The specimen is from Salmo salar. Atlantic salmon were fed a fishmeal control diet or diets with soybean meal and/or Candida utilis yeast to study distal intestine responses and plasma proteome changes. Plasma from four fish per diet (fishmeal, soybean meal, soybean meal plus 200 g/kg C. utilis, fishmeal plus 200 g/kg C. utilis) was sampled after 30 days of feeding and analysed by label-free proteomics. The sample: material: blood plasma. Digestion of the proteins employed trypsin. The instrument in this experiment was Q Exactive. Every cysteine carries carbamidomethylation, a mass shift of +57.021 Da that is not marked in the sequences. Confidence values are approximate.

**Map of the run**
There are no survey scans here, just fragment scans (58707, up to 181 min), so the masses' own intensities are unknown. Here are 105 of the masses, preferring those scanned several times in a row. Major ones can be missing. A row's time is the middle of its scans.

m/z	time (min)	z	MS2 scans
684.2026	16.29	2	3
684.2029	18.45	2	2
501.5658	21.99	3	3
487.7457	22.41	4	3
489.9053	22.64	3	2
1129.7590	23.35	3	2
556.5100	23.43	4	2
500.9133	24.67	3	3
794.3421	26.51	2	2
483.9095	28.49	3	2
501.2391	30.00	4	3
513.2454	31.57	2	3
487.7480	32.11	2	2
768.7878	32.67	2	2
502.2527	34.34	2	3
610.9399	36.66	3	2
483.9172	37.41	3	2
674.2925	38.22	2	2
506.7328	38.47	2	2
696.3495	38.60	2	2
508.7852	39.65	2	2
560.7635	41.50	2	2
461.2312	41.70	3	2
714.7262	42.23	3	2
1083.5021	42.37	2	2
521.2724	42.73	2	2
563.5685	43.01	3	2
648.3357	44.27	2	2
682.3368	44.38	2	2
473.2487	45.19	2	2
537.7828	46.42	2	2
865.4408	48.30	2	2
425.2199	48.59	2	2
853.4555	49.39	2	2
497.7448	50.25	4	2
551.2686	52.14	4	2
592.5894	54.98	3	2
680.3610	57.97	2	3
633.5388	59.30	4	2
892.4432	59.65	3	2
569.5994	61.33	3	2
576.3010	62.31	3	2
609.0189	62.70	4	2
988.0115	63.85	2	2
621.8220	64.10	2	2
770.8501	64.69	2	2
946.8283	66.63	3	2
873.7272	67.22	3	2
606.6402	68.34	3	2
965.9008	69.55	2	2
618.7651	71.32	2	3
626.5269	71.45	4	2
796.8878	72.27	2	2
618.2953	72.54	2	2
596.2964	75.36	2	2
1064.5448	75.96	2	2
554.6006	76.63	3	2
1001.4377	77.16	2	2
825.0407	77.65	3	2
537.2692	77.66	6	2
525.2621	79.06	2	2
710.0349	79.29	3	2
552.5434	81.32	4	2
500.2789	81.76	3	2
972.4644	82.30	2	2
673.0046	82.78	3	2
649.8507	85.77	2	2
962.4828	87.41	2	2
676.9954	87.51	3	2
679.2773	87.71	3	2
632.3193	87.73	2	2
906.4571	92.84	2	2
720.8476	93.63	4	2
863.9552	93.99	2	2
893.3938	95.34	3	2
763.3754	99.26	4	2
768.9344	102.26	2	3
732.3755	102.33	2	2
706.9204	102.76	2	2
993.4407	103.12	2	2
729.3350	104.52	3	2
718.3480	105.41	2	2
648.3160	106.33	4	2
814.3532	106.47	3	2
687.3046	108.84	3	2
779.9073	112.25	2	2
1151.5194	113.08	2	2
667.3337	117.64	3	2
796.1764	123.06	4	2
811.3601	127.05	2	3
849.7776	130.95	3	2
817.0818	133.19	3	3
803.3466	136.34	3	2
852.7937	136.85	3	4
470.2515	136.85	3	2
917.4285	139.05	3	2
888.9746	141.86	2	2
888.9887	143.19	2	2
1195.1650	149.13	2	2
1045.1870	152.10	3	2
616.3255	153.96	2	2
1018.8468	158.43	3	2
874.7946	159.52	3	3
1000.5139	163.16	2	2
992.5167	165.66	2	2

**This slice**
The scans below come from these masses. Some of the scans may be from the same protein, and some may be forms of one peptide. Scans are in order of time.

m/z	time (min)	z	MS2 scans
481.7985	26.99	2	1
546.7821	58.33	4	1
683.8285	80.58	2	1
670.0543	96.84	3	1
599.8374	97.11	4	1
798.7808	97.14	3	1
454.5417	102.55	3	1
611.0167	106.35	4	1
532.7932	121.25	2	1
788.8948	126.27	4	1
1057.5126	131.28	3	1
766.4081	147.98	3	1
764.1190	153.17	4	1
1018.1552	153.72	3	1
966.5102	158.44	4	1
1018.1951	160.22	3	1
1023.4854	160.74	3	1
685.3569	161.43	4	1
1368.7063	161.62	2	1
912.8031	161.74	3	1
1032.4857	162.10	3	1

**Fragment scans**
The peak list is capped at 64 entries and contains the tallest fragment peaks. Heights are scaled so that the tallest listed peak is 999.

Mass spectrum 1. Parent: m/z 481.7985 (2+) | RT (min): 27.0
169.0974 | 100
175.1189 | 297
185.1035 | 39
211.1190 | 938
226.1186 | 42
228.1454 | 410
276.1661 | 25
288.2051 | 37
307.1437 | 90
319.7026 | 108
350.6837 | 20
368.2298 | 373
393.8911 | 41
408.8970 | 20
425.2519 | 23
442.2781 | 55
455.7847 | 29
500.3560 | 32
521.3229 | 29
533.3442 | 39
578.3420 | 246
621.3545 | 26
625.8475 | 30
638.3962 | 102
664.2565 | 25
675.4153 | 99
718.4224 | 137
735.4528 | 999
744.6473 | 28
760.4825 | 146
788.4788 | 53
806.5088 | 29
Peptide matches: {"ARPPVGPLR": "confident, 99%"}
Fragment matches:
* 175.1189 = y1
* 211.1190 = b2-NH3
* 228.1454 = b2
* 288.2051 = y2
* 319.7026 = y6^2+
* 368.2298 = y7^2+
* 425.2519 = y4-NH3
* 442.2781 = y4
* 521.3229 = b5
* 578.3420 = b6
* 638.3962 = y6
* 718.4224 = y7-NH3
* 735.4528 = y7
* 760.4825 = a8
* 788.4788 = b8

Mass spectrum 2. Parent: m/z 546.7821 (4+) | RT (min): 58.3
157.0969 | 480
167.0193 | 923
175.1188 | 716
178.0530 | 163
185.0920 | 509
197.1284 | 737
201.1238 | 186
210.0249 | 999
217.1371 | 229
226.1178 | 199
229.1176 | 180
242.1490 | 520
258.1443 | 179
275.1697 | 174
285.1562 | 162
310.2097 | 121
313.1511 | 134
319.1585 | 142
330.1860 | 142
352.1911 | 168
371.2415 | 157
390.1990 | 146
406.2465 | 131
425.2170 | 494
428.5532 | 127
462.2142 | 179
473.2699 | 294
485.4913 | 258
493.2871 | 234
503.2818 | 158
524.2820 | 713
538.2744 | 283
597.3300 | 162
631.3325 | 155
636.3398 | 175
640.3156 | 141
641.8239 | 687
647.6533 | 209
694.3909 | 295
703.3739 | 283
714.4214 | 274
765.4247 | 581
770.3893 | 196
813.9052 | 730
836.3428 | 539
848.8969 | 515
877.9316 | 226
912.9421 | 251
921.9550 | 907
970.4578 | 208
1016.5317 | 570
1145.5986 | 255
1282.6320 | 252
Peptide matches: {"LKVESSQEANSHAVQEVTAR isolated at M+1": "doubtful, 35%", "other": "leaning, 65%"}
Fragment matches:
* 175.1188 = y1
* 352.1911 = y6^2+
* 641.8239 = y12^2+
* 703.3739 = y6
* 770.3893 = y14^2+
* 813.9052 = y15^2+
* 848.8969 = y16-NH3^2+
* 912.9421 = y17-H2O^2+
* 1282.6320 = y12

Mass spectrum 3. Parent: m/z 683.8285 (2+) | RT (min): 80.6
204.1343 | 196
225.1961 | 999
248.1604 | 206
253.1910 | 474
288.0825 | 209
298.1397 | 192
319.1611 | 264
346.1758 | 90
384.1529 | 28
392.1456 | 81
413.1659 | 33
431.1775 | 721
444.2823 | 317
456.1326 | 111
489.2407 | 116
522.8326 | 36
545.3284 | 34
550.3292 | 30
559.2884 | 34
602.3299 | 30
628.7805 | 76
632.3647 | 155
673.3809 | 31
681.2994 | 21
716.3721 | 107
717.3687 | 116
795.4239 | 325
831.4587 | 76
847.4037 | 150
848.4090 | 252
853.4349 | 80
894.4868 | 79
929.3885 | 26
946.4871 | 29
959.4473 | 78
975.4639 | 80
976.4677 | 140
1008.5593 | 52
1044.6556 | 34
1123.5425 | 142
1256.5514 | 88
Peptide matches: {"GDDANVYSIIDGK": "confident, 99%"}
Fragment matches:
* 204.1343 = y2
* 288.0825 = b3
* 319.1611 = y3
* 456.1326 = b5-NH3
* 545.3284 = y5
* 632.3647 = y6
* 795.4239 = y7
* 894.4868 = y8

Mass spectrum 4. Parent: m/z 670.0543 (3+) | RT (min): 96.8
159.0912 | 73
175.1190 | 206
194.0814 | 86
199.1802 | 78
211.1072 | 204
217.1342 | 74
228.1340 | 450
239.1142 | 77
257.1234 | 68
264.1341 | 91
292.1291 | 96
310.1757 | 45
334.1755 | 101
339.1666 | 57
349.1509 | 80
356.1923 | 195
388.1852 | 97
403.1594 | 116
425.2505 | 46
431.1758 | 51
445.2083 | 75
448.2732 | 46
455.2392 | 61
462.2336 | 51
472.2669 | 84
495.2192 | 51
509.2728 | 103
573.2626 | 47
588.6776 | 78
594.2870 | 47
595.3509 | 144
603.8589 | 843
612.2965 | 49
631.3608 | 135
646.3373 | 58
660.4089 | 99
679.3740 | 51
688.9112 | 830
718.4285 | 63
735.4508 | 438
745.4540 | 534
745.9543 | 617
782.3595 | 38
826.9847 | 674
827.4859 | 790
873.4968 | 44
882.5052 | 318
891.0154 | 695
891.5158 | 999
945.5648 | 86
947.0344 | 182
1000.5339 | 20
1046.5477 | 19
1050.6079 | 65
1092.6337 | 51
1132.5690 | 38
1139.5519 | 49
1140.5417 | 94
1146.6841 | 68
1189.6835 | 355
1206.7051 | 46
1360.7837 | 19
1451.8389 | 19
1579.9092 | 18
Compared with scan 1, the neutral mass is about 1045.56 Da heavier. The peaks in common include that scan's y1 and y7. Shifted by that mass, divided by the ion's charge: scan 1's y7^2+ to 891.0154 (y16^2+ here).
Peptide matches: {"VQQYLGIPFARPPVGPLR": "confident, 99%"}
Fragment matches:
* 175.1190 = y1
* 211.1072 = b2-NH3
* 228.1340 = b2
* 257.1234 = int QQ
* 264.1341 = int QY-CO
* 292.1291 = int QY
* 334.1755 = int YLG
* 339.1666 = b3-NH3
* 356.1923 = b3
* 425.2505 = y4-NH3
* 462.2336 = int QYLG
* 472.2669 = int PFAR
* 595.3509 = y11-NH3^2+
* 603.8589 = y11^2+
* 688.9112 = y13^2+
* 718.4285 = y7-NH3
* 735.4508 = y7
* 745.4540 = y14^2+
* 745.9543 = y14^2+ isotope
* 826.9847 = y15^2+
* 827.4859 = y15^2+ isotope
* 882.5052 = y16-NH3^2+
* 891.0154 = y16^2+
* 891.5158 = y16^2+ isotope
* 945.5648 = y9-NH3
* 1092.6337 = y10-NH3
* 1189.6835 = y11-NH3
* 1206.7051 = y11

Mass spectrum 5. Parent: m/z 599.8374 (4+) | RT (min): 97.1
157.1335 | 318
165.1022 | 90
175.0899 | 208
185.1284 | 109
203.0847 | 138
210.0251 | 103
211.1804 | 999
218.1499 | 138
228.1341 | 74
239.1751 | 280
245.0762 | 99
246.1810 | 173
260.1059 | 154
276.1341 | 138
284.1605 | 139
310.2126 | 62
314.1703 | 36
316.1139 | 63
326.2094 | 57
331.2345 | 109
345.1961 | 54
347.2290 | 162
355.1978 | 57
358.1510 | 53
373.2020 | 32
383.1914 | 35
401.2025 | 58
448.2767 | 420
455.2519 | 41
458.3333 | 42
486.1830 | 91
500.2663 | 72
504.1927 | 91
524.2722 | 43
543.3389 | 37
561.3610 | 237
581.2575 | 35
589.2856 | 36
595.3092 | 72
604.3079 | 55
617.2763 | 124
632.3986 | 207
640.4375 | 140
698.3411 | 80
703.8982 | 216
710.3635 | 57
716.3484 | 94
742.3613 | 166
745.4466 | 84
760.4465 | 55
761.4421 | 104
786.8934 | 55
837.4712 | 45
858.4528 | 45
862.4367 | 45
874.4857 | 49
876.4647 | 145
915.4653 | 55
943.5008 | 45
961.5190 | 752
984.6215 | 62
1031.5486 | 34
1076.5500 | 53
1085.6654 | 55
Peptide matches: {"AIFQSGVATLGTYTSKEPLVIAK isolated at M+2": "fairly confident, 90%"}
Fragment matches:
* 157.1335 = a2
* 185.1284 = b2
* 218.1499 = y2
* 331.2345 = y3
* 543.3389 = y10^2+
* 604.3079 = b6
* 640.4375 = y6
* 703.8982 = y13^2+
* 760.4465 = y14^2+
* 837.4712 = y16-H2O^2+
* 858.4528 = b9-NH3
* 984.6215 = y9
* 1085.6654 = y10

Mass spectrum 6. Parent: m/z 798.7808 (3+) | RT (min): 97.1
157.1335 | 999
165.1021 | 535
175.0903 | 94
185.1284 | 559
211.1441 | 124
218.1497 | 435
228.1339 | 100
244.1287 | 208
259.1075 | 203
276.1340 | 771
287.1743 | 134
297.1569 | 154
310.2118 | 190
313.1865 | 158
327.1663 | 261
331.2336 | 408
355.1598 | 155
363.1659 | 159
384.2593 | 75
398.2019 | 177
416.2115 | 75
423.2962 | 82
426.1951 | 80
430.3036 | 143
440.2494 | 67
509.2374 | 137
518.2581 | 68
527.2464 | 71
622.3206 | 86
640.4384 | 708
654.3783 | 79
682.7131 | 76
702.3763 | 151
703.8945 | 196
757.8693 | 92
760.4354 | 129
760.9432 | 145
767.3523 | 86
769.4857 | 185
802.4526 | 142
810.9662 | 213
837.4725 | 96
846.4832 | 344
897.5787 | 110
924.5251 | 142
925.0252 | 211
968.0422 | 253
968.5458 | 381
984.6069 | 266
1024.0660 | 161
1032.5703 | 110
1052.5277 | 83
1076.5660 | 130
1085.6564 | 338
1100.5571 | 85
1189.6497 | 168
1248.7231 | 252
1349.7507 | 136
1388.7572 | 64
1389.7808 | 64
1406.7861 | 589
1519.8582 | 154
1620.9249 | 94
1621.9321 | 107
Peptide matches: {"AIFQSGVATLGTYTSKEPLVIAK": "confident, 99%"}
Fragment matches:
* 157.1335 = a2
* 185.1284 = b2
* 211.1441 = int PL
* 218.1497 = y2
* 228.1339 = int GVA
* 244.1287 = int SGV
* 276.1340 = int FQ
* 310.2118 = int PLV
* 331.2336 = y3
* 363.1659 = int FQS
* 423.2962 = int PLVI
* 430.3036 = y4
* 640.4384 = y6
* 703.8945 = y13^2+
* 760.4354 = y14^2+
* 760.9432 = y14^2+ isotope
* 769.4857 = y7
* 802.4526 = y15-NH3^2+
* 810.9662 = y15^2+
* 837.4725 = y16-H2O^2+
* 846.4832 = y16^2+
* 897.5787 = y8
* 924.5251 = y18^2+
* 925.0252 = y18^2+ isotope
* 968.0422 = y19^2+
* 968.5458 = y19^2+ isotope
* 984.6069 = y9
* 1032.5703 = b20^2+
* 1085.6564 = y10
* 1248.7231 = y11
* 1349.7507 = y12
* 1388.7572 = y13-H2O
* 1389.7808 = y13-NH3
* 1406.7861 = y13
* 1519.8582 = y14
* 1620.9249 = y15
* 1621.9321 = y15 isotope

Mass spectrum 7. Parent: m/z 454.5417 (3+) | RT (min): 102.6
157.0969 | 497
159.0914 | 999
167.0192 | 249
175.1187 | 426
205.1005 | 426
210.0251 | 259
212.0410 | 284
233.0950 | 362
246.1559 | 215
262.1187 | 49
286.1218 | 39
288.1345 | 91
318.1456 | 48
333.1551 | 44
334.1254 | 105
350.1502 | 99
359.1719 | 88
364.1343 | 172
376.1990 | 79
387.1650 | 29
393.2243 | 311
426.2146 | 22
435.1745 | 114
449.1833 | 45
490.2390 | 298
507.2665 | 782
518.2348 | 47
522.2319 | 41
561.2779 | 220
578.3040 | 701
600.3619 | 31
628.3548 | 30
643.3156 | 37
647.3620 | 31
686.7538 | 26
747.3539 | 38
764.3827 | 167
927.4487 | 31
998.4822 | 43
Peptide matches: {"TMMAYWANFAR": "confident, 99%"}
Fragment matches:
* 159.0914 = immonium W
* 175.1187 = y1
* 205.1005 = a2
* 233.0950 = b2
* 246.1559 = y2
* 262.1187 = int NF
* 333.1551 = int ANF
* 334.1254 = int MMA
* 350.1502 = int YW
* 364.1343 = b3
* 376.1990 = y3-NH3
* 393.2243 = y3
* 435.1745 = b4
* 490.2390 = y4-NH3
* 507.2665 = y4
* 561.2779 = y5-NH3
* 578.3040 = y5
* 747.3539 = y6-NH3
* 764.3827 = y6
* 927.4487 = y7
* 998.4822 = y8

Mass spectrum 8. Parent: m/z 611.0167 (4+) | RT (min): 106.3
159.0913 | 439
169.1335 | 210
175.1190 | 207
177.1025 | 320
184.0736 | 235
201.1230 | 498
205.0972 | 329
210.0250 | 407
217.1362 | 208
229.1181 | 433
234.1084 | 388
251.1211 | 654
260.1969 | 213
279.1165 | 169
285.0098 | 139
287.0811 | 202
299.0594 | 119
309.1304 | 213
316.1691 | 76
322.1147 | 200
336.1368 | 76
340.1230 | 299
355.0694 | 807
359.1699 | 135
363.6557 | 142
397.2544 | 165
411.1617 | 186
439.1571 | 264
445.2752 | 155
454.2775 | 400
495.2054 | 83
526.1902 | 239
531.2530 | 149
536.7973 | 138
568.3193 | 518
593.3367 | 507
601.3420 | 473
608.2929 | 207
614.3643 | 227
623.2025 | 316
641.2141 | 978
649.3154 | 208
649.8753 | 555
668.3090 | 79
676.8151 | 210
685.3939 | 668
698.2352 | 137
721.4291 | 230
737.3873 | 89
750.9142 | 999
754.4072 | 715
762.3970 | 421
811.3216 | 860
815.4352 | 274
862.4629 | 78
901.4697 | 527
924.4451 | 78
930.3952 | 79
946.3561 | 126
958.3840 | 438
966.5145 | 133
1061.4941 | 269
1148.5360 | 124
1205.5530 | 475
Peptide matches: {"SDHADDIGFMFGSCFWNGHIK": "confident, 99%"}
Fragment matches:
* 159.0913 = immonium W
* 260.1969 = y2
* 309.1304 = int NGH
* 322.1147 = b3-H2O
* 336.1368 = int GFM
* 340.1230 = b3
* 397.2544 = y3
* 411.1617 = b4
* 439.1571 = int DHAD
* 454.2775 = y4
* 526.1902 = b5
* 531.2530 = y8^2+
* 568.3193 = y5
* 623.2025 = b6-H2O
* 641.2141 = b6
* 668.3090 = y11-NH3^2+
* 676.8151 = y11^2+
* 754.4072 = y6
* 811.3216 = b8
* 901.4697 = y7
* 930.3952 = a9
* 958.3840 = b9
* 1061.4941 = y8
* 1148.5360 = y9
* 1205.5530 = y10

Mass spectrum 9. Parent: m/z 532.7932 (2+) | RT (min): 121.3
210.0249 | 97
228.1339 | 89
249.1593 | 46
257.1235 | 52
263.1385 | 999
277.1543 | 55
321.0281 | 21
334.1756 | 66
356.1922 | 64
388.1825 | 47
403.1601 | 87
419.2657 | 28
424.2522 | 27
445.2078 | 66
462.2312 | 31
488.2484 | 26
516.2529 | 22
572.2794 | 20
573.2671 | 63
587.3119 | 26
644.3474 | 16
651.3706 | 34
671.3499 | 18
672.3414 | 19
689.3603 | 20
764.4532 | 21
Compared with scan 4, the neutral mass is about 943.57 Da lighter. Recurring here: that scan's b2 and b3. Moved by the same mass: scan 4's y11 to 263.1385 (y2 here).
Peptide matches: {"VQQYLGIPF": "confident, 98%"}
Fragment matches:
* 228.1339 = b2
* 249.1593 = int YL-CO
* 257.1235 = int QQ
* 263.1385 = y2
* 277.1543 = int YL
* 334.1756 = int YLG
* 356.1922 = b3
* 462.2312 = int QYLG
* 671.3499 = b6-H2O
* 672.3414 = b6-NH3
* 689.3603 = b6

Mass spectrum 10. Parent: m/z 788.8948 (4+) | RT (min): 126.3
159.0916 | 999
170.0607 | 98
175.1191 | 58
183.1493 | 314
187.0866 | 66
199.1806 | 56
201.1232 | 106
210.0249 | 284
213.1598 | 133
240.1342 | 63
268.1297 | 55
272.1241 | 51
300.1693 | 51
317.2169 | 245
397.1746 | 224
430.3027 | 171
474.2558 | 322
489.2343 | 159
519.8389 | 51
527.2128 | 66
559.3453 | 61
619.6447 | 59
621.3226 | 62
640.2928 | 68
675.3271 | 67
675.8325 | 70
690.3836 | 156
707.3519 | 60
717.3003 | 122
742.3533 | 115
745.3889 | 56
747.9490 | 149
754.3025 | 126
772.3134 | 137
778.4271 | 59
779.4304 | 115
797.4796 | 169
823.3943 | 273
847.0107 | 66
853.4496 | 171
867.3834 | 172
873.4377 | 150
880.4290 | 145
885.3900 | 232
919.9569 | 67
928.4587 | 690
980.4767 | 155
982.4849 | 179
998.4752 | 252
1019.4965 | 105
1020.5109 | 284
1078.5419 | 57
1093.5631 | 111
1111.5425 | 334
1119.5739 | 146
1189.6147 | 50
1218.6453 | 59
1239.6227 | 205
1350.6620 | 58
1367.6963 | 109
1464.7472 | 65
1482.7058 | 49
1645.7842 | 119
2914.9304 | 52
Peptide matches: {"TGSPNGEELILWPLYDQKEEYMELGLK": "confident, 99%"}
Fragment matches:
* 159.0916 = immonium W
* 300.1693 = int LW
* 317.2169 = y3
* 430.3027 = y4
* 489.2343 = int PLYD
* 559.3453 = y5
* 640.2928 = int PNGEEL
* 675.8325 = y11-NH3^2+
* 690.3836 = y6
* 745.3889 = int PLYDQK
* 754.3025 = b8-H2O
* 772.3134 = b8
* 823.3943 = y13^2+
* 853.4496 = y7
* 867.3834 = b9-H2O
* 885.3900 = b9
* 919.9569 = y15-NH3^2+
* 928.4587 = y15^2+
* 980.4767 = b10-H2O
* 982.4849 = y8
* 998.4752 = b10
* 1093.5631 = b11-H2O
* 1111.5425 = b11
* 1239.6227 = y10
* 1350.6620 = y11-NH3
* 1367.6963 = y11
* 1482.7058 = y12
* 1645.7842 = y13

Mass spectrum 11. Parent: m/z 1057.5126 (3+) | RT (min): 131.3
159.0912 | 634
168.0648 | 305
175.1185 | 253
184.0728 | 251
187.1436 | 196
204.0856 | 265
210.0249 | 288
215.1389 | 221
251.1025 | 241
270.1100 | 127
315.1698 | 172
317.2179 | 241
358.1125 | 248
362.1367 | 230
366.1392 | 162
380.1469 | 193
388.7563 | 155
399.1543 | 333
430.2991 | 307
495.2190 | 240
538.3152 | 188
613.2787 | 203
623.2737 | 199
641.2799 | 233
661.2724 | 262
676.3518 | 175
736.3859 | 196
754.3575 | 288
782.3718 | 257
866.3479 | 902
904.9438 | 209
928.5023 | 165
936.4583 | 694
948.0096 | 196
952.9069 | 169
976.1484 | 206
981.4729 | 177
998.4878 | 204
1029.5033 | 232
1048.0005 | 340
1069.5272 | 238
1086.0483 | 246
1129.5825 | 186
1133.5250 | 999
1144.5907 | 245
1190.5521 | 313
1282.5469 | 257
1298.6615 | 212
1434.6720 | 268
Peptide matches: {"TGSPN(+0.98)GEELILWPLYDQKEEYM(+15.99)ELGLK isolated at M+1": "tentative, 60%", "other": "tentative, 40%"}
Fragment matches:
* 159.0912 = immonium W
* 270.1100 = int PN(+0.98)G
* 317.2179 = y3
* 399.1543 = int PN(+0.98)GE
* 430.2991 = y4
* 641.2799 = int PN(+0.98)GEEL
* 936.4583 = y15^2+
* 981.4729 = y8-NH3
* 998.4878 = y8
* 1029.5033 = y16^2+
* 1086.0483 = y17^2+

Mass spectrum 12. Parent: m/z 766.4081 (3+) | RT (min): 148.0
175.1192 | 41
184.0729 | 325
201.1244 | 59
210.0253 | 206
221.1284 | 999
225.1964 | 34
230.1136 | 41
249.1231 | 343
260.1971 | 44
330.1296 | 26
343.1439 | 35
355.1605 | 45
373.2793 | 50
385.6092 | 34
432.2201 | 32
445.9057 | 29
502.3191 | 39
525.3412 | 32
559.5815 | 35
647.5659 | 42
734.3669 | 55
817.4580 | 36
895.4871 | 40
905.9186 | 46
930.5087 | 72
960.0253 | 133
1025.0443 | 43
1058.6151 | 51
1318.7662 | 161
Peptide matches: {"TFMGATVDGVFLKDLAEELLK": "fairly confident, 90%"}
Fragment matches:
* 201.1244 = int TV
* 221.1284 = a2
* 230.1136 = int GAT
* 249.1231 = b2
* 260.1971 = y2
* 330.1296 = int AEE
* 373.2793 = y3
* 502.3191 = y4
* 895.4871 = y16^2+
* 930.5087 = y8
* 1025.0443 = y19^2+
* 1058.6151 = y9
* 1318.7662 = y11

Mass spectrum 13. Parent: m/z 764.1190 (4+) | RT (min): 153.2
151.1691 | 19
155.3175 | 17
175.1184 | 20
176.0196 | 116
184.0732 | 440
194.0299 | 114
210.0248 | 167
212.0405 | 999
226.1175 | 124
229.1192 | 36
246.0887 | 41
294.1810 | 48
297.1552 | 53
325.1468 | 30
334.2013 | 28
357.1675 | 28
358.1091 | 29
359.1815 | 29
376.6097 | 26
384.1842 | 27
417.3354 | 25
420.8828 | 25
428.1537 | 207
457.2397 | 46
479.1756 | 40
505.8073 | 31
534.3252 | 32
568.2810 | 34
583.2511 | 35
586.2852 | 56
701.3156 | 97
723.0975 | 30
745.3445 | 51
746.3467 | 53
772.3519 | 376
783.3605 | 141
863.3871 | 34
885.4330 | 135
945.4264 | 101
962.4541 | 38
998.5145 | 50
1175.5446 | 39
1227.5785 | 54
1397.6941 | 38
Peptide matches: {"QSAMSIMNVFYPAGASGLNDLIADEYFK isolated at M+1": "fairly confident, 90%"}
Fragment matches:
* 226.1175 = int PAG
* 294.1810 = y2
* 297.1552 = int PAGA
* 384.1842 = int PAGAS
* 457.2397 = y3
* 479.1756 = int ADEY
* 568.2810 = y4-H2O
* 586.2852 = y4
* 701.3156 = y5
* 772.3519 = y6
* 863.3871 = b8
* 885.4330 = y7
* 945.4264 = b9-NH3
* 962.4541 = b9
* 998.5145 = y8
* 1227.5785 = y10
* 1397.6941 = y12

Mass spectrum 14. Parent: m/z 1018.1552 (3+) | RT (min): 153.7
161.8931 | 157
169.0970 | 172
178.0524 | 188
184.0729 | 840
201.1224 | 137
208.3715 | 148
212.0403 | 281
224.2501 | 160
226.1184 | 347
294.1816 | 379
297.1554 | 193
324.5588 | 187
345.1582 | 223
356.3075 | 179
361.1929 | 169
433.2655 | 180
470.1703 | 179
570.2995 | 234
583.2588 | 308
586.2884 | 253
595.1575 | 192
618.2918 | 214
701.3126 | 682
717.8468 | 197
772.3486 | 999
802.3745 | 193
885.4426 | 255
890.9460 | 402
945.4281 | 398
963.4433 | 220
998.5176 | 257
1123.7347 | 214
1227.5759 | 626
Peptide matches: {"QSAMSIMNVFYPAGASGLNDLIADEYFK": "fairly confident, 90%"}
Fragment matches:
* 169.0970 = int PA
* 201.1224 = int SI
* 226.1184 = int PAG
* 294.1816 = y2
* 297.1554 = int PAGA
* 345.1582 = int MNV
* 586.2884 = y4
* 618.2918 = b6
* 701.3126 = y5
* 772.3486 = y6
* 885.4426 = y7
* 890.9460 = y17^2+
* 945.4281 = b9-NH3
* 998.5176 = y8
* 1227.5759 = y10

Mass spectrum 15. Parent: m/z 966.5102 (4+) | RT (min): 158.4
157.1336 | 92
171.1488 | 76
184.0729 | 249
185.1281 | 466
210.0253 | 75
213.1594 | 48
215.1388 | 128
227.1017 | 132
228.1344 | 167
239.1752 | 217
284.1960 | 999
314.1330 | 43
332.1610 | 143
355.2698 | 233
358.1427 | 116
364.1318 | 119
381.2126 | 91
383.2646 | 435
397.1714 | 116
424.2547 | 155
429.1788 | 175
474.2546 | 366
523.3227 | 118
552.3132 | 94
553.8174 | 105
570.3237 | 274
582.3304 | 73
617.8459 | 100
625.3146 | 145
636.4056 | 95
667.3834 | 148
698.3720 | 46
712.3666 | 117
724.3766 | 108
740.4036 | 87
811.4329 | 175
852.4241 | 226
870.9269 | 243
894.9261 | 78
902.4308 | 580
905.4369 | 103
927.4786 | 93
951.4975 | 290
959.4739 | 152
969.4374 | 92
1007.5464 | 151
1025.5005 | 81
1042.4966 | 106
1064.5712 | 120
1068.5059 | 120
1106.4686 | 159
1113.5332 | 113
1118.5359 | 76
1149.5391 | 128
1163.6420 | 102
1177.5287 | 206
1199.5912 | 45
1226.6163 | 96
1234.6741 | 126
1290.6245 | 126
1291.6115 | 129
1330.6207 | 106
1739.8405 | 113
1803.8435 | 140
Peptide matches: unknown

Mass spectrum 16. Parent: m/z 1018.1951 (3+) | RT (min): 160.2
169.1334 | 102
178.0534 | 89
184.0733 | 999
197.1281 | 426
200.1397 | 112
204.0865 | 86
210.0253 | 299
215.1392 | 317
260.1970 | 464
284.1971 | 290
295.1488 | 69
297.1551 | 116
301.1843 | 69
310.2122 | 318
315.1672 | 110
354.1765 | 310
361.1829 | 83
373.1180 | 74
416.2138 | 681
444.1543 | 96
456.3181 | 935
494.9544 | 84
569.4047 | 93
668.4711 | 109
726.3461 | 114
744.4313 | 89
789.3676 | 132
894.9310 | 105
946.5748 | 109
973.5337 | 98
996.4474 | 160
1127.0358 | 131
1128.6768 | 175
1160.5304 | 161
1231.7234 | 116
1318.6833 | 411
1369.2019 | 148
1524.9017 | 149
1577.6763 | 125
Peptide matches: {"DAKTPEDIRDGFTEMLGDLFMVLPVIK isolated at M+2": "fairly confident, 90%"}
Fragment matches:
* 260.1970 = y2
* 297.1551 = b3-H2O
* 310.2122 = int VLP
* 315.1672 = b3
* 416.2138 = b4
* 456.3181 = y4
* 569.4047 = y5
* 668.4711 = y6
* 726.3461 = int PEDIRD
* 946.5748 = y8
* 996.4474 = b18^2+
* 1231.7234 = y11

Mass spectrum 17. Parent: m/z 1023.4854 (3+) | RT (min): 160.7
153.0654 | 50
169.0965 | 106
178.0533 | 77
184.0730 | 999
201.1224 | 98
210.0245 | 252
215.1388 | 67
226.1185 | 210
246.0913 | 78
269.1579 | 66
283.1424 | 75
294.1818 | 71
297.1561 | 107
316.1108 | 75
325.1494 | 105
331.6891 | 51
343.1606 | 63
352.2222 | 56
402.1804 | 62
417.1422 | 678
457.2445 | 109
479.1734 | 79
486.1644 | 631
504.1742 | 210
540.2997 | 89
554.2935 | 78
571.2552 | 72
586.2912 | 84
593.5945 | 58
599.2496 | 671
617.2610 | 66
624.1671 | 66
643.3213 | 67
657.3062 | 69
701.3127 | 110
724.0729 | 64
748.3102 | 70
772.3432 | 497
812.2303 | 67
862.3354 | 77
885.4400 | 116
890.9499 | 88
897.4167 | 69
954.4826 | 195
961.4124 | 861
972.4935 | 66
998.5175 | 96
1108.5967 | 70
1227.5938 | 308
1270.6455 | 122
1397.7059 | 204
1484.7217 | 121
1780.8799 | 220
Relative to scan 14, this peptide measures about 15.99 Da heavier. Shared peaks include scan 14's y2, y4, y5, y6, y7, y8, y10 and y17^2+.
Peptide matches: {"QSAM(+15.99)SIMNVFYPAGASGLNDLIADEYFK": "fairly confident, 90%"}
Fragment matches:
* 169.0965 = int PA
* 201.1224 = int SI
* 226.1185 = int PAG
* 246.0913 = int MN
* 294.1818 = y2
* 297.1561 = int PAGA
* 343.1606 = int LND
* 417.1422 = b4-NH3
* 457.2445 = y3
* 504.1742 = b5-NH3
* 586.2912 = y4
* 617.2610 = b6-NH3
* 701.3127 = y5
* 748.3102 = b7-NH3
* 772.3432 = y6
* 862.3354 = b8-NH3
* 885.4400 = y7
* 890.9499 = y17^2+
* 961.4124 = b9-NH3
* 998.5175 = y8
* 1227.5938 = y10
* 1397.7059 = y12
* 1484.7217 = y13
* 1780.8799 = y17

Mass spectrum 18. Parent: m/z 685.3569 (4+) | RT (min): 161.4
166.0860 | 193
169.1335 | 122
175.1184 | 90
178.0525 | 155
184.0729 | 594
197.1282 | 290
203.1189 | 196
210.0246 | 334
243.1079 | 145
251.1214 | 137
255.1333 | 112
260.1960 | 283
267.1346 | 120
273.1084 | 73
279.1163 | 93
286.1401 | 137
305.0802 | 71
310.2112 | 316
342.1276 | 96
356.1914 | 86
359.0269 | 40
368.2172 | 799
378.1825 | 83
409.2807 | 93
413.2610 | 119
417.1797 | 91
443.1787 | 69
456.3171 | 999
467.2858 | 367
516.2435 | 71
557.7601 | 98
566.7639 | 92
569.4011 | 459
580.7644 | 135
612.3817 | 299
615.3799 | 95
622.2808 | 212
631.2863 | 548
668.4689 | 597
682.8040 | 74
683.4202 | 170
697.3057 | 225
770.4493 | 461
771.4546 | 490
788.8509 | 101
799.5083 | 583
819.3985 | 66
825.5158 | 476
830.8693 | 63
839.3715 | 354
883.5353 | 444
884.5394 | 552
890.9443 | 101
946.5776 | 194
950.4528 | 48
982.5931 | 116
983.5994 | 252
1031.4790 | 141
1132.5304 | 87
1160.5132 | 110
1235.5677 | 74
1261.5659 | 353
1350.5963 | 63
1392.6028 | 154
Peptide matches: {"TPEDIRDGFTEMLGDLFMVLPVIK isolated at M+2": "confident, 99%"}
Fragment matches:
* 260.1960 = y2
* 286.1401 = int LGD
* 310.2112 = int VLP
* 342.1276 = int PED
* 378.1825 = int FMV
* 409.2807 = int VLPV
* 417.1797 = int MLGD
* 443.1787 = b4
* 456.3171 = y4
* 516.2435 = b9^2+
* 557.7601 = b10-H2O^2+
* 566.7639 = b10^2+
* 569.4011 = y5
* 622.2808 = b11-H2O^2+
* 631.2863 = b11^2+
* 668.4689 = y6
* 799.5083 = y7
* 839.3715 = b15^2+
* 946.5776 = y8
* 1031.4790 = b9
* 1132.5304 = b10
* 1261.5659 = b11
* 1392.6028 = b12

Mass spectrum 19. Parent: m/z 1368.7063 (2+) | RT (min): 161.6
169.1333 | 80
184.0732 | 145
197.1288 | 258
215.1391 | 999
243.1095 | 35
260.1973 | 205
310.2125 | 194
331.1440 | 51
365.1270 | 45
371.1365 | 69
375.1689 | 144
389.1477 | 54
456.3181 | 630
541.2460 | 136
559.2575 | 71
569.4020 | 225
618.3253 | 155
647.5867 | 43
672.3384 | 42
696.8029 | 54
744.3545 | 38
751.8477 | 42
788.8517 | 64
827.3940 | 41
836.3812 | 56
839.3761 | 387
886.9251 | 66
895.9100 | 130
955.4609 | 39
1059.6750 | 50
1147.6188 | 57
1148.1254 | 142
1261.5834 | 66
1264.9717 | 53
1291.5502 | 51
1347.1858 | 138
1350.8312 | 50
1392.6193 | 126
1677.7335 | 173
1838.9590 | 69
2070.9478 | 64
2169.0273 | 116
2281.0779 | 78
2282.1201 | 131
Peptide matches: {"TPEDIRDGFTEMLGDLFMVLPVIK": "fairly confident, 90%"}
Fragment matches:
* 260.1973 = y2
* 310.2125 = int VLP
* 456.3181 = y4
* 569.4020 = y5
* 696.8029 = b12^2+
* 744.3545 = b13-H2O^2+
* 827.3940 = b7
* 839.3761 = b15^2+
* 886.9251 = b16-H2O^2+
* 895.9100 = b16^2+
* 1059.6750 = y9
* 1147.6188 = y20^2+
* 1148.1254 = y20^2+ isotope
* 1261.5834 = b11
* 1392.6193 = b12
* 1677.7335 = b15
* 2281.0779 = b20

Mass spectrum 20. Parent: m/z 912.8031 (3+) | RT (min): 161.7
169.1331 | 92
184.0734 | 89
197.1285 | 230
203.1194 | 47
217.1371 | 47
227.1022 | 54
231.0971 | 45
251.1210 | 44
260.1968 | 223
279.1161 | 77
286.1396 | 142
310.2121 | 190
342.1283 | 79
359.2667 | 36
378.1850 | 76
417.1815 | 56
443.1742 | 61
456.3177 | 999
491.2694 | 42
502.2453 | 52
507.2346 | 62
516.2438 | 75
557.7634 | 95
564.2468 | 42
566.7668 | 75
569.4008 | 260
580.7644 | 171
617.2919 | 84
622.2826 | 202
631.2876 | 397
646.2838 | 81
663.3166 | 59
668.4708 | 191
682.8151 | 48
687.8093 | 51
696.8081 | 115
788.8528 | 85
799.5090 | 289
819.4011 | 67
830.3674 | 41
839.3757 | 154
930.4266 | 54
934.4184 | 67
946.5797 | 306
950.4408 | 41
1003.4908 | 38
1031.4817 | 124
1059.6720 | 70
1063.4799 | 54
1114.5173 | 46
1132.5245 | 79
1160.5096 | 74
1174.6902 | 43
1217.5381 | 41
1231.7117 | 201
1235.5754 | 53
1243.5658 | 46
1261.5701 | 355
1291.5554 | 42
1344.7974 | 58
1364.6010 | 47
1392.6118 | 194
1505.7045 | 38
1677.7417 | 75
Same neutral mass as scan 19, in a different charge state and at about the same time. The peaks in common include scan 19's b12, b12^2+, b15, b15^2+, y2, y4, y5 and y9.
Peptide matches: {"TPEDIRDGFTEMLGDLFMVLPVIK": "confident, 99%"}
Fragment matches:
* 169.1331 = int PV-CO
* 197.1285 = int PV
* 227.1022 = int PE
* 231.0971 = int TE
* 251.1210 = int FM-CO
* 260.1968 = y2
* 279.1161 = int FM
* 286.1396 = int LGD
* 310.2121 = int VLP
* 342.1283 = int PED
* 359.2667 = y3
* 378.1850 = int FMV
* 417.1815 = int MLGD
* 443.1742 = b4
* 456.3177 = y4
* 491.2694 = int LFMV
* 507.2346 = b9-H2O^2+
* 516.2438 = b9^2+
* 557.7634 = b10-H2O^2+
* 566.7668 = b10^2+
* 569.4008 = y5
* 622.2826 = b11-H2O^2+
* 631.2876 = b11^2+
* 668.4708 = y6
* 687.8093 = b12-H2O^2+
* 696.8081 = b12^2+
* 799.5090 = y7
* 830.3674 = b15-H2O^2+
* 839.3757 = b15^2+
* 946.5797 = y8
* 1003.4908 = a9
* 1031.4817 = b9
* 1059.6720 = y9
* 1114.5173 = b10-H2O
* 1132.5245 = b10
* 1174.6902 = y10
* 1231.7117 = y11
* 1243.5658 = b11-H2O
* 1261.5701 = b11
* 1344.7974 = y12
* 1392.6118 = b12
* 1505.7045 = b13
* 1677.7417 = b15

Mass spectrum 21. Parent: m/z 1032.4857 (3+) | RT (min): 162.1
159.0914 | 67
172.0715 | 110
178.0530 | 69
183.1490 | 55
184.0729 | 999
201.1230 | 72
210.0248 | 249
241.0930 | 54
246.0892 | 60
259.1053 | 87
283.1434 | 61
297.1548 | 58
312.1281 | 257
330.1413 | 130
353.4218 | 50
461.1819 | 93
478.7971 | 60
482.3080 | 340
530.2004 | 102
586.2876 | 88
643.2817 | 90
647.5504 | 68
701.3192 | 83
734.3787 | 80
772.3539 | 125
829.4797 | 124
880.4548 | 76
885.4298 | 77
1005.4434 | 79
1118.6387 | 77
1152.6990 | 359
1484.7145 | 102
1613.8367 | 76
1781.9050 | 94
Peptide matches: {"(+43.01)-QSAMSIMNVFYPAGASGLNDLIADEYFK": "tentative, 40%", "other": "tentative, 60%"}
Fragment matches:
* 172.0715 = b1
* 241.0930 = b2-H2O
* 259.1053 = b2
* 297.1548 = int PAGA
* 312.1281 = b3-H2O
* 330.1413 = b3
* 461.1819 = b4
* 530.2004 = b5-H2O
* 586.2876 = y4
* 643.2817 = b6-H2O
* 701.3192 = y5
* 772.3539 = y6
* 885.4298 = y7
* 1005.4434 = b9
* 1484.7145 = y13

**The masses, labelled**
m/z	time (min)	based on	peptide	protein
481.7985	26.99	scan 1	ARPPVGPLR	ces3
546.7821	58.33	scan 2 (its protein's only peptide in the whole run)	LKVESSQEANSHAVQEVTAR isolated at M+1 (only a guess)	Nuclear mitotic apparatus protein 1 (A0ABM3E1Y6), if the peptide is right (rests on one peptide)
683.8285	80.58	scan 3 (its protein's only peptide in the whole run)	GDDANVYSIIDGK	Uncharacterized protein isoform X1 (A0A1S3MX36) (rests on one peptide)
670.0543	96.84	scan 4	VQQYLGIPFARPPVGPLR	ces3
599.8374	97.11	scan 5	AIFQSGVATLGTYTSKEPLVIAK isolated at M+2	ces3
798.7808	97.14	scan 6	AIFQSGVATLGTYTSKEPLVIAK	ces3
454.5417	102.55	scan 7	TMMAYWANFAR	ces3
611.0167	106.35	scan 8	SDHADDIGFMFGSCFWNGHIK	ces3
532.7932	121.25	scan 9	VQQYLGIPF	ces3
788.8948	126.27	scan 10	TGSPNGEELILWPLYDQKEEYMELGLK	ces3
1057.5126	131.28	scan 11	TGSPN(+0.98)GEELILWPLYDQKEEYM(+15.99)ELGLK isolated at M+1 (uncertain)	ces3, if the peptide is right
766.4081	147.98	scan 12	TFMGATVDGVFLKDLAEELLK	ces3
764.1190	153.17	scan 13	QSAMSIMNVFYPAGASGLNDLIADEYFK isolated at M+1	ces3
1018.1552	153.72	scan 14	QSAMSIMNVFYPAGASGLNDLIADEYFK	ces3
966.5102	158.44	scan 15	unlabelled	-
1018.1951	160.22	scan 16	DAKTPEDIRDGFTEMLGDLFMVLPVIK isolated at M+2	ces3
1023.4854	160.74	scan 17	QSAM(+15.99)SIMNVFYPAGASGLNDLIADEYFK	ces3
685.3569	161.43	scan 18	TPEDIRDGFTEMLGDLFMVLPVIK isolated at M+2	ces3
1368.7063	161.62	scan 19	TPEDIRDGFTEMLGDLFMVLPVIK	ces3
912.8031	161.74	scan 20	TPEDIRDGFTEMLGDLFMVLPVIK	ces3
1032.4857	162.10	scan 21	(+43.01)-QSAMSIMNVFYPAGASGLNDLIADEYFK (only a guess)	ces3, if the peptide is right

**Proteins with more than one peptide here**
- Scans 1, 4, 5, 6, 7, 8, 9, 10, 12, 13, 14, 16, 17, 18, 19 and 20: 11 peptides of Carboxylic ester hydrolase (ces3, A0A1S3KM69). These scans cover residues 64-81, 258-280, 317-337, 375-429, 463-483 and 498-535 of its 569 residues. Scans 11 and 21 may belong here too.